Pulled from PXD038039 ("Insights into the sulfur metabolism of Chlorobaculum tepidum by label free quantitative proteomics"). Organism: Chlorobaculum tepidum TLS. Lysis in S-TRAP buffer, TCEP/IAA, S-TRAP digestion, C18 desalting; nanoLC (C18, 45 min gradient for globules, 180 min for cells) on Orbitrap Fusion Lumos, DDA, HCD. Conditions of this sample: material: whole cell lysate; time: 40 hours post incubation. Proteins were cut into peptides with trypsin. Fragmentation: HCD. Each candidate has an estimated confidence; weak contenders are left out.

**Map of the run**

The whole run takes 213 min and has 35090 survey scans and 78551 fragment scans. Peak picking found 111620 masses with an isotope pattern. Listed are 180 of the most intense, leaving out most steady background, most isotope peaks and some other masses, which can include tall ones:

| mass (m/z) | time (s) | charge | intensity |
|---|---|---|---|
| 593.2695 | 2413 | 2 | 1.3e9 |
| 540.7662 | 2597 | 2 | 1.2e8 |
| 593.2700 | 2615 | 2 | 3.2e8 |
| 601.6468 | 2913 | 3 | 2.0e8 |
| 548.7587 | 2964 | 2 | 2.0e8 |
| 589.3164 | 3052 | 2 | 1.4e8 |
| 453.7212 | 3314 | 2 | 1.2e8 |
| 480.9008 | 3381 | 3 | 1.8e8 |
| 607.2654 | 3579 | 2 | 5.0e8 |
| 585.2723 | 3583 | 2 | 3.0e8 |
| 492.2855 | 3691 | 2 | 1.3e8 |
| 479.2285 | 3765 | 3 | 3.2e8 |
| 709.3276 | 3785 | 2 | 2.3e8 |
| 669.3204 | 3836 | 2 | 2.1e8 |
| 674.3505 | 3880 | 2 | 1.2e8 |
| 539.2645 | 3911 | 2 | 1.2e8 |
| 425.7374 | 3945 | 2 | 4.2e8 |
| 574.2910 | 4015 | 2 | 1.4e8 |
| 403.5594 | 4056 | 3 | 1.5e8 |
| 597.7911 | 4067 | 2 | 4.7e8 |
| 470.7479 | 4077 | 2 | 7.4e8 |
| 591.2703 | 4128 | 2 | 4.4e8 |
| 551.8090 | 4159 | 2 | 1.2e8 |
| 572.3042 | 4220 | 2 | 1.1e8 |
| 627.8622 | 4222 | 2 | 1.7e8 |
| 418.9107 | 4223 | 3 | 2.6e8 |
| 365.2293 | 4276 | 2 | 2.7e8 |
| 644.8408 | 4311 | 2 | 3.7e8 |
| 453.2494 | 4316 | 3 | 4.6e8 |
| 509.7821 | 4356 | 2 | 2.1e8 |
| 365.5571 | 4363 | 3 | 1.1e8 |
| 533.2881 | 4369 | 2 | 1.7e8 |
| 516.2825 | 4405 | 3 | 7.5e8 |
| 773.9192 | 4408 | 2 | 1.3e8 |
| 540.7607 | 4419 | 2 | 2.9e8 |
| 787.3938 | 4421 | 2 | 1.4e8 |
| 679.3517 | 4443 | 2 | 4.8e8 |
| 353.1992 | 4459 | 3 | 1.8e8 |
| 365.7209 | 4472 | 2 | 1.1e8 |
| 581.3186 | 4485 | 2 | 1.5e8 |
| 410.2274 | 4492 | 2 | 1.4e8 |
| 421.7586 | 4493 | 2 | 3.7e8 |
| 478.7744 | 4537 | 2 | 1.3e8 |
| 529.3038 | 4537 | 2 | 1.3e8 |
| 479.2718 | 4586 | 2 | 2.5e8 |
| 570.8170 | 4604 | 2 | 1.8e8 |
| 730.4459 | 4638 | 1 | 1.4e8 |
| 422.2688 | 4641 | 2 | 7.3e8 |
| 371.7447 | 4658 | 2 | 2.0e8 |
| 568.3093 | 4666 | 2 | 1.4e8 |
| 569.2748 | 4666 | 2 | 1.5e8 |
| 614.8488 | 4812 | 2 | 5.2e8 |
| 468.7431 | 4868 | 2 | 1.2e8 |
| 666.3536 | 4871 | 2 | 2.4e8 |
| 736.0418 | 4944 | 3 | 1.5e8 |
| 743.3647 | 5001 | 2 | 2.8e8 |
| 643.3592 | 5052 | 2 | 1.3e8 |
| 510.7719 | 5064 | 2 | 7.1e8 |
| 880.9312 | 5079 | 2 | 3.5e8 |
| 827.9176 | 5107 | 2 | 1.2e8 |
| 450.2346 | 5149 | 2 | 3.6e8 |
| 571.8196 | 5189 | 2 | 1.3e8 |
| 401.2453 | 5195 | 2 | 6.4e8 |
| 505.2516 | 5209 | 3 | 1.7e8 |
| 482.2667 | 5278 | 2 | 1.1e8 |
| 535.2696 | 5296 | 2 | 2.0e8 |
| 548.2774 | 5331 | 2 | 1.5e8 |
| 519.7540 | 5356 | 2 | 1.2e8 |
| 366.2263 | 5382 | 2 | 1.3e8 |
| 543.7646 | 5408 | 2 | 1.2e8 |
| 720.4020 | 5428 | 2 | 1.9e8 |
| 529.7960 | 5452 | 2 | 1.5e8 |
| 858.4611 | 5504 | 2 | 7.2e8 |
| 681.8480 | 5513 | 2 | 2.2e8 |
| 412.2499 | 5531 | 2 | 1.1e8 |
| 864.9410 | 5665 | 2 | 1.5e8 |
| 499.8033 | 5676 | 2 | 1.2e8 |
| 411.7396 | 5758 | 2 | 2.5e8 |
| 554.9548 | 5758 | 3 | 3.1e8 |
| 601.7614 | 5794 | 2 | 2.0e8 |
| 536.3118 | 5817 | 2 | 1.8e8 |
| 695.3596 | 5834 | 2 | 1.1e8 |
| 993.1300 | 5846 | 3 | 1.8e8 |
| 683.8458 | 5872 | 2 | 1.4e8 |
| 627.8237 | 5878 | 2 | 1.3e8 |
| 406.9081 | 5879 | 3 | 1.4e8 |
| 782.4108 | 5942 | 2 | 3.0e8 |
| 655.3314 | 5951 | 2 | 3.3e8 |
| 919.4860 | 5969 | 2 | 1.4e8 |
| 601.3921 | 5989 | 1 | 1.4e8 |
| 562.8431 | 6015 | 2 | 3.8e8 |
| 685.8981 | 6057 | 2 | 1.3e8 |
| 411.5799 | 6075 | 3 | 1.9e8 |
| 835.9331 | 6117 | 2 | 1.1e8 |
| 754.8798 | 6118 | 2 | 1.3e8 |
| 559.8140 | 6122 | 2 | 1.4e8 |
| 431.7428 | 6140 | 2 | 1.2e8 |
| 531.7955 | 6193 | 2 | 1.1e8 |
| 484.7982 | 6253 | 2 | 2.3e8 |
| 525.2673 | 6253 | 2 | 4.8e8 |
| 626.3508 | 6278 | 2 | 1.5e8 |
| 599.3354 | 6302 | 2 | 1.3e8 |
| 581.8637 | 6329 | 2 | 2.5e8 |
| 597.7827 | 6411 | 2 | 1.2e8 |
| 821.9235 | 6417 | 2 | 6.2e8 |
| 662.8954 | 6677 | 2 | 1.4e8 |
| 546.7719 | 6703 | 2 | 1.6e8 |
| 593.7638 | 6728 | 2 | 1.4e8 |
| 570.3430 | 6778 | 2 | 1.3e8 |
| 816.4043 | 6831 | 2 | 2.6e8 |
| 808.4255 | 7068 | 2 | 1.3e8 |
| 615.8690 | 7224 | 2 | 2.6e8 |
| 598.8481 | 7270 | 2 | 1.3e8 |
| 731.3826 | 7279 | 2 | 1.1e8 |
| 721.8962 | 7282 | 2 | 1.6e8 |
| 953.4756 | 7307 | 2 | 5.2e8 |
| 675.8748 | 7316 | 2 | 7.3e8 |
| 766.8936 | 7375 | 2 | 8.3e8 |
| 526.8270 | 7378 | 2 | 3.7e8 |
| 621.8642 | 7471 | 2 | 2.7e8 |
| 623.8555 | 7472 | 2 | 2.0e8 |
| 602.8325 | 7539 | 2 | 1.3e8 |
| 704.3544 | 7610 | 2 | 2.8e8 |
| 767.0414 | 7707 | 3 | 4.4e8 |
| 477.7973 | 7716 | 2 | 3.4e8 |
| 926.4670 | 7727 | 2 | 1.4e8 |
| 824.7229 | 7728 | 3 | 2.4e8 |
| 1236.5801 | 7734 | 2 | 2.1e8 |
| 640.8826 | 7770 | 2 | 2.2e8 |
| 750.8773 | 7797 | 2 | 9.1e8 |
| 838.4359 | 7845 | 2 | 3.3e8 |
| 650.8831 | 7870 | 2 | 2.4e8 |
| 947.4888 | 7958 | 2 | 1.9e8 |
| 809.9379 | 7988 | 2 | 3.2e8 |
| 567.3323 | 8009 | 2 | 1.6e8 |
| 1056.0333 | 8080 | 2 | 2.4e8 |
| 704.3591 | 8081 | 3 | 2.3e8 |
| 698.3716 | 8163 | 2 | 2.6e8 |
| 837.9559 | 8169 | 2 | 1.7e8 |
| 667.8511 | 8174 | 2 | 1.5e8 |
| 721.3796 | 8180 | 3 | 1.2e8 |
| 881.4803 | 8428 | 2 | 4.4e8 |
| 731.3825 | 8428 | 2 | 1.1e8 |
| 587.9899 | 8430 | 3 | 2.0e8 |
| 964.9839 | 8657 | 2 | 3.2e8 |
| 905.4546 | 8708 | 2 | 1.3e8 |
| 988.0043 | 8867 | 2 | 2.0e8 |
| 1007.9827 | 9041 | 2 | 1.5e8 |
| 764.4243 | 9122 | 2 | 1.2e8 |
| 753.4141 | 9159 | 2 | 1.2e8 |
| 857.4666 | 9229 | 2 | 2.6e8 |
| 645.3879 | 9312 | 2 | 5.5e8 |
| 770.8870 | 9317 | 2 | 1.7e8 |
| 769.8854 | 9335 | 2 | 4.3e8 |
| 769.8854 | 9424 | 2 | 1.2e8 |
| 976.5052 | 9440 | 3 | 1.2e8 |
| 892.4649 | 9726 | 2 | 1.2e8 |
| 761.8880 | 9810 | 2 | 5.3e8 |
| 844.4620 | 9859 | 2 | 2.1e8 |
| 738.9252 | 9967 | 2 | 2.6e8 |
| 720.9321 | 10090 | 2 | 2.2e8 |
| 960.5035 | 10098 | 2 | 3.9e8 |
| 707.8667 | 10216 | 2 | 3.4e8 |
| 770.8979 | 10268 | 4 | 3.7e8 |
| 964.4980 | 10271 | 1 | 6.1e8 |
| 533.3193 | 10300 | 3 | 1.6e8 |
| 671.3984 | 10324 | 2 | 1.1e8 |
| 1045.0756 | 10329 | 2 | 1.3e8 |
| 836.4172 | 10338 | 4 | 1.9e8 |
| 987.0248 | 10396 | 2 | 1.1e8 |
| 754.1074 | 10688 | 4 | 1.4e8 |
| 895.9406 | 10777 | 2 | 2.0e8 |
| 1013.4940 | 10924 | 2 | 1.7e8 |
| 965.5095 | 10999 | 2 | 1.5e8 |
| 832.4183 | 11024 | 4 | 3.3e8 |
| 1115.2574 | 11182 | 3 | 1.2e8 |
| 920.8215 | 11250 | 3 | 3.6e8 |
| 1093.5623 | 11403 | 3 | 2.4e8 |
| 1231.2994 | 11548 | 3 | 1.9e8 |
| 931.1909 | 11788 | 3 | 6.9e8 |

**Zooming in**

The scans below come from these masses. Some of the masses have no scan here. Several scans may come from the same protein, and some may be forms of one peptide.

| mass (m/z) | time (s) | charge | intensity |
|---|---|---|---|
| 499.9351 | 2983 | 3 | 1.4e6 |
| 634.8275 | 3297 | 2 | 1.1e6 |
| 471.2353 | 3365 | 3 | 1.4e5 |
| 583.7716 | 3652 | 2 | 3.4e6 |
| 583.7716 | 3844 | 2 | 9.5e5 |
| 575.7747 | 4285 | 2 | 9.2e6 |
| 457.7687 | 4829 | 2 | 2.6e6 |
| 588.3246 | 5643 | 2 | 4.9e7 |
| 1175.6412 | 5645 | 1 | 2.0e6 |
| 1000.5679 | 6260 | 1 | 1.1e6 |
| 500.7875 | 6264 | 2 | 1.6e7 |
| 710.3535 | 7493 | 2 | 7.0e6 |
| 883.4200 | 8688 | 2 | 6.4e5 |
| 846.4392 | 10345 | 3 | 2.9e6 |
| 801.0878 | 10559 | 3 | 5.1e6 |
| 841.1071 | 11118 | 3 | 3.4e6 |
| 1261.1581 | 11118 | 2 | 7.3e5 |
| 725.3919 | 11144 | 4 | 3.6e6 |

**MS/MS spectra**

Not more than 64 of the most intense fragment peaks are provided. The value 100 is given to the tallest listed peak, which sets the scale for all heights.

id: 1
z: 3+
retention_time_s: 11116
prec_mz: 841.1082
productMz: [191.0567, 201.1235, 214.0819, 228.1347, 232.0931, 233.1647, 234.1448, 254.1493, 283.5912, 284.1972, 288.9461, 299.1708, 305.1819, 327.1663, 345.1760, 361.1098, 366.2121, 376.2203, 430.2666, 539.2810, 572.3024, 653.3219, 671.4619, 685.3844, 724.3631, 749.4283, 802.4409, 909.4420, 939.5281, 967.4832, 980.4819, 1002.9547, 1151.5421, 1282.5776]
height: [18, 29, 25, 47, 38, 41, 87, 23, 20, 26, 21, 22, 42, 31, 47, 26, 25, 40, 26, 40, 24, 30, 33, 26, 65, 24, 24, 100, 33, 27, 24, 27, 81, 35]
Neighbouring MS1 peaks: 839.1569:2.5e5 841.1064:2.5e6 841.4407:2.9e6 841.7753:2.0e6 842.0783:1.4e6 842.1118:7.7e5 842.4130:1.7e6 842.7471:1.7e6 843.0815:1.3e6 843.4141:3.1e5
Best candidate: SGSIINIASIIGLMGNAGQANYAASK (almost certain, 99%)
Source protein: 3-oxoacyl-[acyl-carrier-protein] reductase (fabG, Q8KAP0)
Peak assignments:
- y2, 234.1448
- y3, 305.1819
- y4, 376.2203
- y5, 539.2810
- y6, 653.3219
- y6(2+), 327.1663
- y7, 724.3631
- y9, 909.4420
- y10, 980.4819
- y12, 1151.5421
- y13, 1282.5776
- b3, 232.0931
- b4, 345.1760
- b6, 572.3024
- b7, 685.3844
- b3-H2O, 214.0819
- internal SI, 201.1235
- internal IN, 228.1347
- internal IIG, 284.1972
- internal NIA, 299.1708

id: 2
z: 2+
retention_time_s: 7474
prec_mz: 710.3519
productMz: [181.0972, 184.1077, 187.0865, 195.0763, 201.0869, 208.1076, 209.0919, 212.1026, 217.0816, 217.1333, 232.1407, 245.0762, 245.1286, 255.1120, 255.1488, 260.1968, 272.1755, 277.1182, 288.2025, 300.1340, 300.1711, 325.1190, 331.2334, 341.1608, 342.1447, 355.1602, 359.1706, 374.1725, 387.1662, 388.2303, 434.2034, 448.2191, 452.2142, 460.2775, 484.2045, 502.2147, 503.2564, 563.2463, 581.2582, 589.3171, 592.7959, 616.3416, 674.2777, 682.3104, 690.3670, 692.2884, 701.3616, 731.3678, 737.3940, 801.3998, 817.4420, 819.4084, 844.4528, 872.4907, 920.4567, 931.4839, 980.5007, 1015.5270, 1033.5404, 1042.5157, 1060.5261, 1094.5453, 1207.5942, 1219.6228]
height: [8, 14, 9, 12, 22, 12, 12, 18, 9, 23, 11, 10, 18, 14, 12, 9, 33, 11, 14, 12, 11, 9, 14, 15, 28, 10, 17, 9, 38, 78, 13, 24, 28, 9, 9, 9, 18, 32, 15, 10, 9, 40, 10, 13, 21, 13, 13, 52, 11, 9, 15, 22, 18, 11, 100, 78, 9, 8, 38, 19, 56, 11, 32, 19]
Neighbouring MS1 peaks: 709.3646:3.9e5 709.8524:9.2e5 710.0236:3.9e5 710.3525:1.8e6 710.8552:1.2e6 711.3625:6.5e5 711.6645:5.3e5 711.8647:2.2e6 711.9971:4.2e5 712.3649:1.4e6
Best candidate: AEWLTETEEALK (almost certain, 99%)
Source protein: 3-oxoacyl-[acyl-carrier-protein] reductase (fabG, Q8KAP0)
Peak assignments:
- y2, 260.1968
- y3, 331.2334
- y4, 460.2775
- y5, 589.3171
- y6, 690.3670
- y7, 819.4084
- y8, 920.4567
- y9, 1033.5404
- y10, 1219.6228
- b2, 201.0869
- b3, 387.1662
- y7-H2O, 801.3998
- y8-NH3(2+), 452.2142
- y9-H2O, 1015.5270
- a3, 359.1706
Likely interfering peptide: NPFESIDIDGVGR, charge 2, m/z 709.85; its peaks: b2 212.1026, y2 232.1407, y4 388.2303, y5 503.2564, y6 616.3416, y7 731.3678, y8 844.4528, y9 931.4839, y10 1060.5261, y11 1207.5942

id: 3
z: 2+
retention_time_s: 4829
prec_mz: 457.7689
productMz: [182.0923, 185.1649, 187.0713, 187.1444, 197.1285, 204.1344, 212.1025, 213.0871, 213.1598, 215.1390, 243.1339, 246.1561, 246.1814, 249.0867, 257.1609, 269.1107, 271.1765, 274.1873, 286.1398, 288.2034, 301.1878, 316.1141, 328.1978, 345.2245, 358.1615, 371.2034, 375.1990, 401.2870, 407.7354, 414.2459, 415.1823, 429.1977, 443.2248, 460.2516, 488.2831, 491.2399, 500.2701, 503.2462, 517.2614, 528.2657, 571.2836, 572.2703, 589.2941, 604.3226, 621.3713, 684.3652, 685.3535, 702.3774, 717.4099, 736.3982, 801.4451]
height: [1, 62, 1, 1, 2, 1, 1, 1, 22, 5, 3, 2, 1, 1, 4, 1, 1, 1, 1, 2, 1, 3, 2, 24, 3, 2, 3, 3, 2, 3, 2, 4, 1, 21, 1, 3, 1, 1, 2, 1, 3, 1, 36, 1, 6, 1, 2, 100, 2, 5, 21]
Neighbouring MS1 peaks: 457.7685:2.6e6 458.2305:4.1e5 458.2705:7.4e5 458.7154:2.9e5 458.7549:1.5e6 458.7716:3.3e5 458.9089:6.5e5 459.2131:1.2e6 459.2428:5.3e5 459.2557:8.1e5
Best candidate: IVIEDAVR (almost certain, 99%)
Source protein: Uncharacterized protein (CT1429, Q8KCJ2)
Peak assignments:
- y2, 274.1873
- y3, 345.2245
- y4, 460.2516
- y5, 589.2941
- y6, 702.3774
- y7, 801.4451
- b2, 213.1598
- y2-NH3, 257.1609
- y3-NH3, 328.1978
- y4-NH3, 443.2248
- y5-H2O, 571.2836
- y5-NH3, 572.2703
- y6-H2O, 684.3652
- y6-NH3, 685.3535
- a2, 185.1649
- internal DA, 187.0713
- internal IE-CO, 215.1390
- internal IE, 243.1339
- internal DAV, 286.1398
- internal EDA, 316.1141
- internal IED, 358.1615
- internal EDAV, 415.1823
- internal IEDA, 429.1977

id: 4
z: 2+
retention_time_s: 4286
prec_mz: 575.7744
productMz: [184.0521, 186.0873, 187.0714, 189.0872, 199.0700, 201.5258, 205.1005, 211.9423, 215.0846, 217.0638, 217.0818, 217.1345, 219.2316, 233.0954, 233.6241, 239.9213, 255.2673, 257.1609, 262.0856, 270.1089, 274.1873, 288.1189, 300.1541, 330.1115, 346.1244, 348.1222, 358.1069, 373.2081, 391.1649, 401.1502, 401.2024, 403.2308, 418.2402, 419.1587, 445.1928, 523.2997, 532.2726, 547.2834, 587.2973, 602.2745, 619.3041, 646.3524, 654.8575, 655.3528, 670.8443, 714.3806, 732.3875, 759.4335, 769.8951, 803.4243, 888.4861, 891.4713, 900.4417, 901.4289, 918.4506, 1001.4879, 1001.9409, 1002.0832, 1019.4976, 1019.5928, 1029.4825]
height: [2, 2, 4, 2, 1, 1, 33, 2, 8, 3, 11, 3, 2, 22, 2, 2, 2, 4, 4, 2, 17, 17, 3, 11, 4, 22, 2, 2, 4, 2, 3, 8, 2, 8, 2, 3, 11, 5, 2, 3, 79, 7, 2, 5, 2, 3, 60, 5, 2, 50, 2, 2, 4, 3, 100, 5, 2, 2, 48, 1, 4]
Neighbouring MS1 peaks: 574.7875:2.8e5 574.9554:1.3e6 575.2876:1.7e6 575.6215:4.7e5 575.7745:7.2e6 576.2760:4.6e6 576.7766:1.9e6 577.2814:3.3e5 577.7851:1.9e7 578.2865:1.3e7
Best candidate: MTDALSEEVR (almost certain, 99%)
Source protein: 3-oxoacyl-[acyl-carrier-protein] reductase (fabG, Q8KAP0)
Peak assignments:
- y2, 274.1873
- y3, 403.2308
- y4, 532.2726
- y5, 619.3041
- y6, 732.3875
- y7, 803.4243
- y8, 918.4506
- y9, 1019.4976
- b2, 233.0954
- b3, 348.1222
- b4, 419.1587
- y2-NH3, 257.1609
- y5-NH3, 602.2745
- y6-H2O, 714.3806
- y8-H2O, 900.4417
- y8-NH3, 901.4289
- y9-H2O, 1001.4879
- b2-H2O, 215.0846
- b3-H2O, 330.1115
- b4-H2O, 401.1502
- a2, 205.1005
- a4, 391.1649
- internal DA, 187.0714
- internal TD-CO, 189.0872
- internal TD-H2O, 199.0700
- internal TD, 217.0818
- internal TDA-H2O, 270.1089
- internal TDA, 288.1189
- internal DAL, 300.1541
- internal SEE, 346.1244
- internal TDAL, 401.2024
- internal SEEV, 445.1928
Likely interfering peptide: M[Oxidation]NELVEAATR, charge 2, m/z 575.28; its peaks: b2 262.0856, y4 418.2402, y5 547.2834, y6 646.3524, y7 759.4335

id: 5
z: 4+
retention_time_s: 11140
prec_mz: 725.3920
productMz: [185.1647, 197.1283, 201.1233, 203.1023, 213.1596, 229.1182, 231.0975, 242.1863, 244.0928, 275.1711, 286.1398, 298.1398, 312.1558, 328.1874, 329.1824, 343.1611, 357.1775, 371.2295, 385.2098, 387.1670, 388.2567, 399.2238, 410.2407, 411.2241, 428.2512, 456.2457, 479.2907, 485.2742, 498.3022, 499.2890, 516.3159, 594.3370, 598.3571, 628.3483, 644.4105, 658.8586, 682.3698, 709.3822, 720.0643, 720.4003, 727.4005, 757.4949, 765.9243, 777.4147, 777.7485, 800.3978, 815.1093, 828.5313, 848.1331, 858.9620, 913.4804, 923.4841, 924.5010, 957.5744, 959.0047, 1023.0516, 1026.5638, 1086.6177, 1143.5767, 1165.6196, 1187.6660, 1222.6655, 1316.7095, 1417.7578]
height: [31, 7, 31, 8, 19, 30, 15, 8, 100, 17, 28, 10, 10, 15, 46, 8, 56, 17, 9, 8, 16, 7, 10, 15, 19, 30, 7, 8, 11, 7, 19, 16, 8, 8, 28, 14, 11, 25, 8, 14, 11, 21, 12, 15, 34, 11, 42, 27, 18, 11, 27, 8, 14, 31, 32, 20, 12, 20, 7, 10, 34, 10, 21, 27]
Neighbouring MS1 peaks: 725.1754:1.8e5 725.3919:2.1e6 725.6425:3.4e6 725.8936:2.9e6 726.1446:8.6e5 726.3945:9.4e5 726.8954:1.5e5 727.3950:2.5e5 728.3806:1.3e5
Best candidate: GADLVIGDIKAEWLTETEEALKQLGAK (almost certain, 99%)
Source protein: 3-oxoacyl-[acyl-carrier-protein] reductase (fabG, Q8KAP0)
Peak assignments:
- y3, 275.1711
- y4, 388.2567
- y5, 516.3159
- y6, 644.4105
- y7, 757.4949
- y8, 828.5313
- y9, 957.5744
- y9(2+), 479.2907
- y10, 1086.6177
- y11, 1187.6660
- y11(2+), 594.3370
- y12, 1316.7095
- y12(2+), 658.8586
- y13, 1417.7578
- y13(2+), 709.3822
- y14(2+), 765.9243
- y15(2+), 858.9620
- y16(2+), 923.4841
- y17(2+), 959.0047
- y18(2+), 1023.0516
- y18(3+), 682.3698
- y19(3+), 720.0643
- y21(2+), 1165.6196
- y21(3+), 777.4147
- y22(3+), 815.1093
- y23(3+), 848.1331
- b3, 244.0928
- b4, 357.1775
- b5, 456.2457
- y2-NH3, 201.1233
- y4-NH3, 371.2295
- y5-NH3, 499.2890
- a4, 329.1824
- a5, 428.2512
- internal LV-CO, 185.1647
- internal TE-CO, 203.1023
- internal LV, 213.1596
- internal DL, 229.1182
- internal TE, 231.0975
- internal IK, 242.1863
- internal IGD, 286.1398
- internal DLV, 328.1874
- internal VIGD, 385.2098
- internal AEW, 387.1670
- internal ADLV, 399.2238
- y19(3+) iso1, 720.4003
- y21(3+) iso1, 777.7485

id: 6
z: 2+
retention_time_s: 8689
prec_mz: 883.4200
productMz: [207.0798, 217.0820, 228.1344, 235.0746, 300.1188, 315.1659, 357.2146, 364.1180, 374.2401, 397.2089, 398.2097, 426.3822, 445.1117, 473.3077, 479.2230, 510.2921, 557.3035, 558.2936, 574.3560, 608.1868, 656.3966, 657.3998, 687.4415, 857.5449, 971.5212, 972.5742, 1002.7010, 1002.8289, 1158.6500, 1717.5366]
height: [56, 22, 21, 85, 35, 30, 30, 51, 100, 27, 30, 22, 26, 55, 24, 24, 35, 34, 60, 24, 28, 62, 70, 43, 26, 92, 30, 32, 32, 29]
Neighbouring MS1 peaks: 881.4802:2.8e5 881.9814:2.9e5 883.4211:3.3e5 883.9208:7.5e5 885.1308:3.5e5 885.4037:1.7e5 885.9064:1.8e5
Best candidate: M[Oxidation]SEEDWDAVLTVNLK (almost certain, 99%)
Source protein: 3-oxoacyl-[acyl-carrier-protein] reductase (fabG, Q8KAP0)
Peak assignments:
- y3, 374.2401
- y4, 473.3077
- y5, 574.3560
- y6, 687.4415
- y8, 857.5449
- y9, 972.5742
- y10, 1158.6500
- b2, 235.0746
- b3, 364.1180
- b5, 608.1868
- y3-NH3, 357.2146
- b3-CH4SO, 300.1188
- a2, 207.0798
- internal SE, 217.0820
- internal NL, 228.1344
- internal TVN, 315.1659

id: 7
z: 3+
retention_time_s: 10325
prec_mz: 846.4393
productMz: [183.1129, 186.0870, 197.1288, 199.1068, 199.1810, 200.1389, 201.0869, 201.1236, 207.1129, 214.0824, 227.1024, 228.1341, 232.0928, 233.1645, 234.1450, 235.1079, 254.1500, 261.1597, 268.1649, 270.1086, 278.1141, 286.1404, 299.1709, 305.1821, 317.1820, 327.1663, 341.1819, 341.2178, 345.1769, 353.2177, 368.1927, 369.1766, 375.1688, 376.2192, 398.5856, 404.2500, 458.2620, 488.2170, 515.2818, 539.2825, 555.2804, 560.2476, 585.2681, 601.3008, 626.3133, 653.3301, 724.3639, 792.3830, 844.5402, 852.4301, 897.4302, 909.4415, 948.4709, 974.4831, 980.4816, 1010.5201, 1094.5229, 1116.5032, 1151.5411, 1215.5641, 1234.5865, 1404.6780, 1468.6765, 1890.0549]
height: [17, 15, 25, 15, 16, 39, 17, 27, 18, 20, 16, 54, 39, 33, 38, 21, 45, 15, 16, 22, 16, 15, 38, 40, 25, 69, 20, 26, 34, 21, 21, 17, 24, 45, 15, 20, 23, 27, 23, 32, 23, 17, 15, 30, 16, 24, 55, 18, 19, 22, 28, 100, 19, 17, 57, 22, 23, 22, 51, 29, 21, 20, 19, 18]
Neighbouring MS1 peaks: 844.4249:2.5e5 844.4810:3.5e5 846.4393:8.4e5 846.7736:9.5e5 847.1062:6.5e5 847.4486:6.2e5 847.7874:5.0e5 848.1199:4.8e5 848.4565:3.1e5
Relative to scan 1, the neutral mass is about 15.99 Da heavier. Shared peaks include scan 1's y4, y5, y6, y6(2+), y7, y9, y10 and y12.
Best candidate: SGSIINIASIIGLM[Oxidation]GNAGQANYAASK (almost certain, 99%)
Source protein: 3-oxoacyl-[acyl-carrier-protein] reductase (fabG, Q8KAP0)
Peak assignments:
- y2, 234.1450
- y3, 305.1821
- y4, 376.2192
- y5, 539.2825
- y6, 653.3301
- y6(2+), 327.1663
- y7, 724.3639
- y9, 909.4415
- y10, 980.4816
- y11, 1094.5229
- y12, 1151.5411
- y15, 1468.6765
- b3, 232.0928
- b4, 345.1769
- b5, 458.2620
- y13-CH4SO, 1234.5865
- y15-CH4SO, 1404.6780
- b3-H2O, 214.0824
- b6-NH3, 555.2804
- a4, 317.1820
- internal SI-H2O, 183.1129
- internal NA, 186.0870
- internal IN-CO, 200.1389
- internal SI, 201.1236
- internal YA-CO, 207.1129
- internal IN, 228.1341
- internal YA, 235.1079
- internal NY, 278.1141
- internal NIA, 299.1709
- internal IIN, 341.2178
- internal GLM[Oxidation]G, 375.1688

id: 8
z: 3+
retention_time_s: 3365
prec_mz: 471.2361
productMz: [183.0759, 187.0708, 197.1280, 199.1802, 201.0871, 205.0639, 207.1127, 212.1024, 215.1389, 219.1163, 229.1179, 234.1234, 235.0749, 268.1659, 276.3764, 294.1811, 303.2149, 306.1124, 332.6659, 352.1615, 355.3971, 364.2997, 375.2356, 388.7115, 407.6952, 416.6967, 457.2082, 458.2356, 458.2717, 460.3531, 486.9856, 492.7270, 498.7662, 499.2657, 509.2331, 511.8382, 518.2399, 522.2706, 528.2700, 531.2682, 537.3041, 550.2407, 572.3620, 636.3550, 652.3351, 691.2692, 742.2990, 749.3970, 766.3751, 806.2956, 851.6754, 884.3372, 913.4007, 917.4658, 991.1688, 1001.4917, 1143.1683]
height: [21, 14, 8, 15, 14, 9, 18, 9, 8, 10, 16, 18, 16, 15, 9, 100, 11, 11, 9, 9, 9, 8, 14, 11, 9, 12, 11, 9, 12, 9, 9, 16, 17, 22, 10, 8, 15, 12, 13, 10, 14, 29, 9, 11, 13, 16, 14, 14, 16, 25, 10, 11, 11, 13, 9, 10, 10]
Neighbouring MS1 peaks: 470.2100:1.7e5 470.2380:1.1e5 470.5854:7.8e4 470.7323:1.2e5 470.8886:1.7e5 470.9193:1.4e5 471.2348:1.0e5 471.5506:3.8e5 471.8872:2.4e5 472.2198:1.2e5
Best candidate: unidentified

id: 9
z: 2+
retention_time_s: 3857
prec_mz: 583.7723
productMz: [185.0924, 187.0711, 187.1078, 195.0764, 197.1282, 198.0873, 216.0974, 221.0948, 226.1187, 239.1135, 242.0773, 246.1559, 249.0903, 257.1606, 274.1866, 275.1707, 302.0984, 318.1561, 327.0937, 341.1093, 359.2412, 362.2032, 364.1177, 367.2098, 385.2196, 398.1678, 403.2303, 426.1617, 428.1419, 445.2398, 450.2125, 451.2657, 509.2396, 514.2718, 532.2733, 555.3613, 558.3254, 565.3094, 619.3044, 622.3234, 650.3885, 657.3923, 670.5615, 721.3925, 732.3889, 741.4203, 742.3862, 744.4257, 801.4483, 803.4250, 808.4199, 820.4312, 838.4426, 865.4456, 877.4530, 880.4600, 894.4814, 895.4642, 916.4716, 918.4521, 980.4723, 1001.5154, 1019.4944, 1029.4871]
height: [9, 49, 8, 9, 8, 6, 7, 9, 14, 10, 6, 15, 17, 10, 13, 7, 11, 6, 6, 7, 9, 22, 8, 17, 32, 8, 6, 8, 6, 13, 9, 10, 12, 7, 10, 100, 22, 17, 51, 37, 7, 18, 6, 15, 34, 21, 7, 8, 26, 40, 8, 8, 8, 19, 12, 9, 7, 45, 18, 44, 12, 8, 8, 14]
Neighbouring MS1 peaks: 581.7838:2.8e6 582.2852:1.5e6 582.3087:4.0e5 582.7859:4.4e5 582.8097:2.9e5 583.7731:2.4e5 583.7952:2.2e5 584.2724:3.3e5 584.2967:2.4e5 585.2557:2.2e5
Compared with scan 4, this peptide measures about 16.00 Da heavier. Recurring here: that scan's y2, y3, y4, y5, y6, y7, y8 and y9. Shifted by that mass: that scan's b2 to 249.0903, b3 to 364.1177.
Best candidate: M[Oxidation]TDALSEEVR (almost certain, 99%)
Source protein: 3-oxoacyl-[acyl-carrier-protein] reductase (fabG, Q8KAP0)
Peak assignments:
- y2, 274.1866
- y3, 403.2303
- y4, 532.2733
- y5, 619.3044
- y6, 732.3889
- y7, 803.4250
- y8, 918.4521
- y9, 1019.4944
- b2, 249.0903
- b3, 364.1177
- y2-NH3, 257.1606
- y3-H2O, 385.2196
- b2-CH4SO, 185.0924
- a2, 221.0948

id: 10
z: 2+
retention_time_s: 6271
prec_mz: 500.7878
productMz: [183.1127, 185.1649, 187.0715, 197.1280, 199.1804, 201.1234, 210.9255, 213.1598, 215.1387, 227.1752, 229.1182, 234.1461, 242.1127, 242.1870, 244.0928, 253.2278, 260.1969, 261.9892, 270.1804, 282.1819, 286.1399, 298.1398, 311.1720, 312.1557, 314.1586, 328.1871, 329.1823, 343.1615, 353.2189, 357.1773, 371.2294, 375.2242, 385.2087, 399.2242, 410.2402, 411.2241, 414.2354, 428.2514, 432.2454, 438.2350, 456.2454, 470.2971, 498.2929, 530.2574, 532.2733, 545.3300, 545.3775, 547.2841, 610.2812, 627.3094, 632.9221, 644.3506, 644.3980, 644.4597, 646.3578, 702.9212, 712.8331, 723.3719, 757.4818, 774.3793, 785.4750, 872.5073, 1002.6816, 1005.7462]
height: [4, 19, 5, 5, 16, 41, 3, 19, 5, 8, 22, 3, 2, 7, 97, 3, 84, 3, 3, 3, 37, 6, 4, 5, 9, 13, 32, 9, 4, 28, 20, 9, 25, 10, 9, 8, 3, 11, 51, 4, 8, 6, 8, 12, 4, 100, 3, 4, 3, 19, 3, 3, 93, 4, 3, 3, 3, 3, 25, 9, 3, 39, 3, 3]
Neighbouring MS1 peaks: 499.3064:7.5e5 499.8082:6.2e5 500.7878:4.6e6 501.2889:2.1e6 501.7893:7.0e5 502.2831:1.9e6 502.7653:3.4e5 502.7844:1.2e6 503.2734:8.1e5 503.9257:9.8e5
Compared with scan 5, this peptide measures about 1897.98 Da lighter. Recurring here: scan 5's b3, b4 and b5.
Best candidate: GADLVIGDIK (almost certain, 99%)
Source protein: 3-oxoacyl-[acyl-carrier-protein] reductase (fabG, Q8KAP0)
Peak assignments:
- y2, 260.1969
- y3, 375.2242
- y4, 432.2454
- y5, 545.3300
- y6, 644.3980
- y7, 757.4818
- y8, 872.5073
- b3, 244.0928
- b4, 357.1773
- b5, 456.2454
- y2-H2O, 242.1870
- y4-H2O, 414.2354
- b5-H2O, 438.2350
- b8-H2O, 723.3719
- a4, 329.1823
- a5, 428.2514
- internal LV-CO, 185.1649
- internal AD, 187.0715
- internal DL-CO, 201.1234
- internal LV, 213.1598
- internal DL, 229.1182
- internal VIG, 270.1804
- internal IGD, 286.1399
- internal DLV, 328.1871
- internal VIGD, 385.2087
- internal ADLV, 399.2242

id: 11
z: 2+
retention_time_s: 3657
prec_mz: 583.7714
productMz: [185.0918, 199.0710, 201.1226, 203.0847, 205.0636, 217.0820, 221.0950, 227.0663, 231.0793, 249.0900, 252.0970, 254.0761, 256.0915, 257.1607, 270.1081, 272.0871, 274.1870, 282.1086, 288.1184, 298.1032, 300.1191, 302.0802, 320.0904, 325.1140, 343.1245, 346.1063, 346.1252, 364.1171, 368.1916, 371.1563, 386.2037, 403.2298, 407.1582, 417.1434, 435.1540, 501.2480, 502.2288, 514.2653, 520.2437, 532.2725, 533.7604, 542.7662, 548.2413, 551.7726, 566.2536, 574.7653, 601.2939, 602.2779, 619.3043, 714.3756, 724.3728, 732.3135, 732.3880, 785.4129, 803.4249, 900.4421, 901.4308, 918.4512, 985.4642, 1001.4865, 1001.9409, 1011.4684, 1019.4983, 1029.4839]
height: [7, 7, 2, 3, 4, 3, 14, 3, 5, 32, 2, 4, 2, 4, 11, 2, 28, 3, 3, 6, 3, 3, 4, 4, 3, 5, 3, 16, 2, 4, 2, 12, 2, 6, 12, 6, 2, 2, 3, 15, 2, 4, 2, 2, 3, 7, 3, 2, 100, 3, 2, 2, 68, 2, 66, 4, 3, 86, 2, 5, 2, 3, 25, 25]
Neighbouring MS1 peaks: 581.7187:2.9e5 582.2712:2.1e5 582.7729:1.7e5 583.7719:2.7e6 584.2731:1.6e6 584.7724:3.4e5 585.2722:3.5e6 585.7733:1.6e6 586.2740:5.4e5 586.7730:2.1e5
Same precursor as scan 9, but 3 min earlier. Recurring here: scan 9's y2, y3, y4, y5, y6, y7, y8 and y9.
Best candidate: M[Oxidation]TDALSEEVR (almost certain, 99%)
Source protein: 3-oxoacyl-[acyl-carrier-protein] reductase (fabG, Q8KAP0)
Peak assignments:
- y2, 274.1870
- y3, 403.2298
- y4, 532.2725
- y5, 619.3043
- y6, 732.3880
- y7, 803.4249
- y8, 918.4512
- y9, 1019.4983
- b2, 249.0900
- b3, 364.1171
- b4, 435.1540
- b5, 548.2413
- y2-NH3, 257.1607
- y3-NH3, 386.2037
- y4-H2O, 514.2653
- y5-H2O, 601.2939
- y5-NH3, 602.2779
- y6-H2O, 714.3756
- y7-H2O, 785.4129
- y8-H2O, 900.4421
- y8-NH3, 901.4308
- y9-H2O, 1001.4865
- y9-H2O(2+), 501.2480
- b2-CH4SO, 185.0918
- b2-H2O, 231.0793
- b3-CH4SO, 300.1191
- b3-H2O, 346.1063
- b4-CH4SO, 371.1563
- b4-H2O, 417.1434
- a2, 221.0950
- a4, 407.1582
- a5, 520.2437
- precursor-CH4SO(2+), 551.7726
- precursor-H2O(2+), 574.7653
- internal TD-H2O, 199.0710
- internal LS, 201.1226
- internal TD, 217.0820
- internal TDA-H2O, 270.1081
- internal TDA, 288.1184
- internal SEE, 346.1252

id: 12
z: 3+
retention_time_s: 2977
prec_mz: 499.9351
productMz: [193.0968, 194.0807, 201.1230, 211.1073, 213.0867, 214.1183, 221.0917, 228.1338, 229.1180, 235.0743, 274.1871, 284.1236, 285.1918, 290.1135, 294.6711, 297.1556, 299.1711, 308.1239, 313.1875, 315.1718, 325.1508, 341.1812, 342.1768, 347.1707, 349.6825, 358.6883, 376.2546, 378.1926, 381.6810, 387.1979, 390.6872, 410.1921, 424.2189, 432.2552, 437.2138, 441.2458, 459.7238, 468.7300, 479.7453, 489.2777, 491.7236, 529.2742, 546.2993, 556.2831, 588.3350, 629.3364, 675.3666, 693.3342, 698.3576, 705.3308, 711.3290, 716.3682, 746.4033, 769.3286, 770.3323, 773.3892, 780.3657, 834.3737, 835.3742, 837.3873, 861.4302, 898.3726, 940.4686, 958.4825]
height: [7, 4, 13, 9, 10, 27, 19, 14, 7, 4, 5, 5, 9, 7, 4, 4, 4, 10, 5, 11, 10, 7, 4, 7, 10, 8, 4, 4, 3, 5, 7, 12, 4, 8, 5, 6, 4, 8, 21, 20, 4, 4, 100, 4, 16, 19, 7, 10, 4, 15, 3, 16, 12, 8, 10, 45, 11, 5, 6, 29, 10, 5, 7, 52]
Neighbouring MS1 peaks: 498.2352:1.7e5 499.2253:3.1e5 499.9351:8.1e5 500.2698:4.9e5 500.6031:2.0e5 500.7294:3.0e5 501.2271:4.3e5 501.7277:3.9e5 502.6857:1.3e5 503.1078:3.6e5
Best candidate: VQAAAVPDASPDKTK (almost certain, 99%)
Source protein: Uncharacterized protein (CT1429, Q8KCJ2)
Peak assignments:
- y3, 376.2546
- y5, 588.3350
- y5(2+), 294.6711
- y6, 675.3666
- y7, 746.4033
- y8, 861.4302
- y9, 958.4825
- y9(2+), 479.7453
- y10(2+), 529.2742
- b2, 228.1338
- b3, 299.1711
- b5, 441.2458
- y9-H2O, 940.4686
- y11-NH3(2+), 556.2831
- b2-NH3, 211.1073
- b5-NH3, 424.2189
- internal AAA, 214.1183
- internal PDA, 284.1236
- internal AAAV, 313.1875
- internal PDK, 341.1812
- internal QAAA, 342.1768

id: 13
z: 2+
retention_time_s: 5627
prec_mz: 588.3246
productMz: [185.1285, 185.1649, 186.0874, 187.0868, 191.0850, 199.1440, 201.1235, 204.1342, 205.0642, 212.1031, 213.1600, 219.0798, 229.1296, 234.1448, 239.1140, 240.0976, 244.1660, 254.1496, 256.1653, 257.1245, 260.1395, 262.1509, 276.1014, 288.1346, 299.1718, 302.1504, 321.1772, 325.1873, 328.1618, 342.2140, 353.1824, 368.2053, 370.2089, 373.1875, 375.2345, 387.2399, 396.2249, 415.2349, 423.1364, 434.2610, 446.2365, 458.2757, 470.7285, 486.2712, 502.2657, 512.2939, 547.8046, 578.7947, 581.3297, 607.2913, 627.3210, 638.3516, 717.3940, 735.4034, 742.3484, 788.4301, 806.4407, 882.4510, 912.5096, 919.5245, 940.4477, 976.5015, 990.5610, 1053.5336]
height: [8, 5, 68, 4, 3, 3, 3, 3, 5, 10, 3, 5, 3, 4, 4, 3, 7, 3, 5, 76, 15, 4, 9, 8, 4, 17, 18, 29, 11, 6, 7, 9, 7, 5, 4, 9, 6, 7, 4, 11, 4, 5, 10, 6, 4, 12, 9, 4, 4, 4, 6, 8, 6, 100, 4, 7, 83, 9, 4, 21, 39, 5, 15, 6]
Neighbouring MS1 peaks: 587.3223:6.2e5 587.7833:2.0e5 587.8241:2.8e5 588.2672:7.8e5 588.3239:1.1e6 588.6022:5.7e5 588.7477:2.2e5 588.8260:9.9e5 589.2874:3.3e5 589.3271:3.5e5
Best candidate: ANAIAPGFISSK (almost certain, 99%)
Source protein: 3-oxoacyl-[acyl-carrier-protein] reductase (fabG, Q8KAP0)
Peak assignments:
- y2, 234.1448
- y3, 321.1772
- y4, 434.2610
- y5, 581.3297
- y6, 638.3516
- y7, 735.4034
- y7(2+), 368.2053
- y8, 806.4407
- y9, 919.5245
- y10, 990.5610
- b2, 186.0874
- b3, 257.1245
- b4, 370.2089
- y7-H2O, 717.3940
- y8-H2O, 788.4301
- b3-H2O, 239.1140
- b3-NH3, 240.0976
- b4-NH3, 353.1824
- a3, 229.1296
- a4, 342.2140
- internal AI, 185.1285
- internal IS, 201.1235
- internal AIA, 256.1653
- internal NAI, 299.1718
- internal PGF, 302.1504
- internal APGF, 373.1875
- internal PGFI, 415.2349
- internal PGFIS, 502.2657

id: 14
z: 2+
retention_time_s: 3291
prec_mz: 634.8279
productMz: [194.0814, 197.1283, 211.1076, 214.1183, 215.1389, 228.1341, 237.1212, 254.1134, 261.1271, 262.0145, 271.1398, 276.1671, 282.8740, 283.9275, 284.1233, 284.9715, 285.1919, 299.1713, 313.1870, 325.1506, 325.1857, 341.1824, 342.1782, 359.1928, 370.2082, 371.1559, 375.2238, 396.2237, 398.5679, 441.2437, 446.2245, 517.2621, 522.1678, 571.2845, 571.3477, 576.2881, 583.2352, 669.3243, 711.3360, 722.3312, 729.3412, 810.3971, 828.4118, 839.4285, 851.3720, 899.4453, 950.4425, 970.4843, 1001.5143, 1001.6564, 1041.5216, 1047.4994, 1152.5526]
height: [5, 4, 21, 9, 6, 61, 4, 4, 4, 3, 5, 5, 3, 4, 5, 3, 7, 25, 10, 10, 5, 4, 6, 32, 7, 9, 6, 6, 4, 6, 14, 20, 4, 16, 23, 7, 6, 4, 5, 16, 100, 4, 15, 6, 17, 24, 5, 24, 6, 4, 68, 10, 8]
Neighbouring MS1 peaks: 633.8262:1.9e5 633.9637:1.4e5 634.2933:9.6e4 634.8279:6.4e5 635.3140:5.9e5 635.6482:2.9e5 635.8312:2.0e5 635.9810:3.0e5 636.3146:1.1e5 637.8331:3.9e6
Compared with scan 12, the neutral mass is about 229.14 Da lighter. The peaks in common include scan 12's b2, b3 and b5. Moved by the same mass: scan 12's y5 to 359.1928 (y3 here), y6 to 446.2245 (y4 here), y7 to 517.2621 (y5 here), y9 to 729.3412 (y7 here).
Best candidate: VQAAAVPDASPDK (almost certain, 99%)
Source protein: Uncharacterized protein (CT1429, Q8KCJ2)
Peak assignments:
- y3, 359.1928
- y4, 446.2245
- y5, 517.2621
- y7, 729.3412
- y8, 828.4118
- y9, 899.4453
- y10, 970.4843
- y11, 1041.5216
- b2, 228.1341
- b3, 299.1713
- b4, 370.2082
- b5, 441.2437
- y3-H2O, 341.1824
- y7-H2O, 711.3360
- y8-H2O, 810.3971
- y12-NH3, 1152.5526
- y12-H2O(2+), 576.2881
- b2-NH3, 211.1076
- internal VP, 197.1283
- internal AAA, 214.1183
- internal QAA, 271.1398
- internal PDA, 284.1233
- internal AAAV, 313.1870
- internal QAAA, 342.1782
- internal PDAS, 371.1559
- internal PDASPD, 583.2352
Likely interfering peptide: KTSPVQESPVESTEETR, charge 3, m/z 635.31; its peaks: y2 276.1671, y6 722.3312, y7 851.3720, y8 950.4425, y9 1047.4994

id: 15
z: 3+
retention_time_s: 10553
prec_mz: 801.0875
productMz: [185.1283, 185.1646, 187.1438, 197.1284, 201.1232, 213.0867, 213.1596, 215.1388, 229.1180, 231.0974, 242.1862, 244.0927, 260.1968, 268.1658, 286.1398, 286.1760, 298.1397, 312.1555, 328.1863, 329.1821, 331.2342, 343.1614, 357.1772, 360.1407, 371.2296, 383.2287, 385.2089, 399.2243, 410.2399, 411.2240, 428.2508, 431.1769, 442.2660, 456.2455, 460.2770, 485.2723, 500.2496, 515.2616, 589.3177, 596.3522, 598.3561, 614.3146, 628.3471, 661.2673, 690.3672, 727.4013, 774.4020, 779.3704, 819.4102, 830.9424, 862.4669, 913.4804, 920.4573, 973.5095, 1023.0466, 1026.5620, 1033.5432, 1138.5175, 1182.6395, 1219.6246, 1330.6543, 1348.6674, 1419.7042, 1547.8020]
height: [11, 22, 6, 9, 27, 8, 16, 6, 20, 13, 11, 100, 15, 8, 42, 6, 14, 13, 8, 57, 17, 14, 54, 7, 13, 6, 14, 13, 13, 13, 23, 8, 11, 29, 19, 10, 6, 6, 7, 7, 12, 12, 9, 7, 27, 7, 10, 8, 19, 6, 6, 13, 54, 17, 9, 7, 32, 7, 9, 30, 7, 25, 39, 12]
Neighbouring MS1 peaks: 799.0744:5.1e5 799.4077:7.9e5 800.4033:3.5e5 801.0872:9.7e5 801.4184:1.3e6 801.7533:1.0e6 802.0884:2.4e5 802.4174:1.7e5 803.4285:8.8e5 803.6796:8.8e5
Compared with scan 5, this peptide measures about 497.30 Da lighter. Recurring here: that scan's b3, b4 and b5. Moved by the same mass: scan 5's y7 to 260.1968 (y2 here), y8 to 331.2342 (y3 here), y9 to 460.2770 (y4 here), y10 to 589.3177 (y5 here), y11 to 690.3672 (y6 here).
Best candidate: GADLVIGDIKAEWLTETEEALK (almost certain, 99%)
Source protein: 3-oxoacyl-[acyl-carrier-protein] reductase (fabG, Q8KAP0)
Peak assignments:
- y2, 260.1968
- y3, 331.2342
- y4, 460.2770
- y5, 589.3177
- y6, 690.3672
- y7, 819.4102
- y8, 920.4573
- y9, 1033.5432
- y10, 1219.6246
- y11, 1348.6674
- y12, 1419.7042
- y13, 1547.8020
- y13(2+), 774.4020
- y14(2+), 830.9424
- y17(2+), 973.5095
- y18(2+), 1023.0466
- b3, 244.0927
- b4, 357.1772
- b5, 456.2455
- b12, 1182.6395
- y2-H2O, 242.1862
- y4-H2O, 442.2660
- y11-H2O, 1330.6543
- a4, 329.1821
- a5, 428.2508
- internal AL, 185.1283
- internal LV-CO, 185.1646
- internal LT-CO, 187.1438
- internal LT-H2O, 197.1284
- internal DL-CO, 201.1232
- internal TE-H2O, 213.0867
- internal LV, 213.1596
- internal LT, 215.1388
- internal DL, 229.1180
- internal TE, 231.0974
- internal IGD, 286.1398
- internal DLV, 328.1863
- internal ETE, 360.1407
- internal VIGD, 385.2089
- internal ADLV, 399.2243
- internal TEEA, 431.1769
- internal AEWL, 500.2496
- internal KAEW, 515.2616

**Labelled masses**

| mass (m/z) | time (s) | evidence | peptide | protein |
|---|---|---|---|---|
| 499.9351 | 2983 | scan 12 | VQAAAVPDASPDKTK | Uncharacterized protein (Q8KCJ2) |
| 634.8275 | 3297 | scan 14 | VQAAAVPDASPDK | Uncharacterized protein (Q8KCJ2) |
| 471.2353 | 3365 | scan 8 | not assigned | - |
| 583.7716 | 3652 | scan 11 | M[Oxidation]TDALSEEVR | fabG |
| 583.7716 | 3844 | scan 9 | M[Oxidation]TDALSEEVR | fabG |
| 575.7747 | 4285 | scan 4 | MTDALSEEVR | fabG |
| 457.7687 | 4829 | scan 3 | IVIEDAVR | Uncharacterized protein (Q8KCJ2) |
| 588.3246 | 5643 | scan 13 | ANAIAPGFISSK | fabG |
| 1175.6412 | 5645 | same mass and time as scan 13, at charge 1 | ANAIAPGFISSK | fabG |
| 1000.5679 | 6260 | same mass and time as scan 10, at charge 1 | GADLVIGDIK | fabG |
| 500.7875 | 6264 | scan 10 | GADLVIGDIK | fabG |
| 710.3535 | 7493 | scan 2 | AEWLTETEEALK | fabG |
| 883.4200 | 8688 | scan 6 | M[Oxidation]SEEDWDAVLTVNLK | fabG |
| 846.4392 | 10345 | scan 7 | SGSIINIASIIGLM[Oxidation]GNAGQANYAASK | fabG |
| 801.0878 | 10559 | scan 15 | GADLVIGDIKAEWLTETEEALK | fabG |
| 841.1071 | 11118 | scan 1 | SGSIINIASIIGLMGNAGQANYAASK | fabG |
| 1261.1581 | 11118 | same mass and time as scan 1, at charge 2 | SGSIINIASIIGLMGNAGQANYAASK | fabG |
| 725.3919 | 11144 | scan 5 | GADLVIGDIKAEWLTETEEALKQLGAK | fabG |

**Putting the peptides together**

- Scans 1, 2, 4, 5, 6, 7, 9, 10, 11, 13 and 15: 8 peptides of 3-oxoacyl-[acyl-carrier-protein] reductase (fabG, Q8KAP0). These scans cover residues 28-54, 100-114, 132-157 and 178-199 of its 245 residues.
- Scans 3, 12 and 14: 3 peptides of Uncharacterized protein (CT1429, Q8KCJ2). These scans cover residues 61-68 and 134-148 of its 169 residues.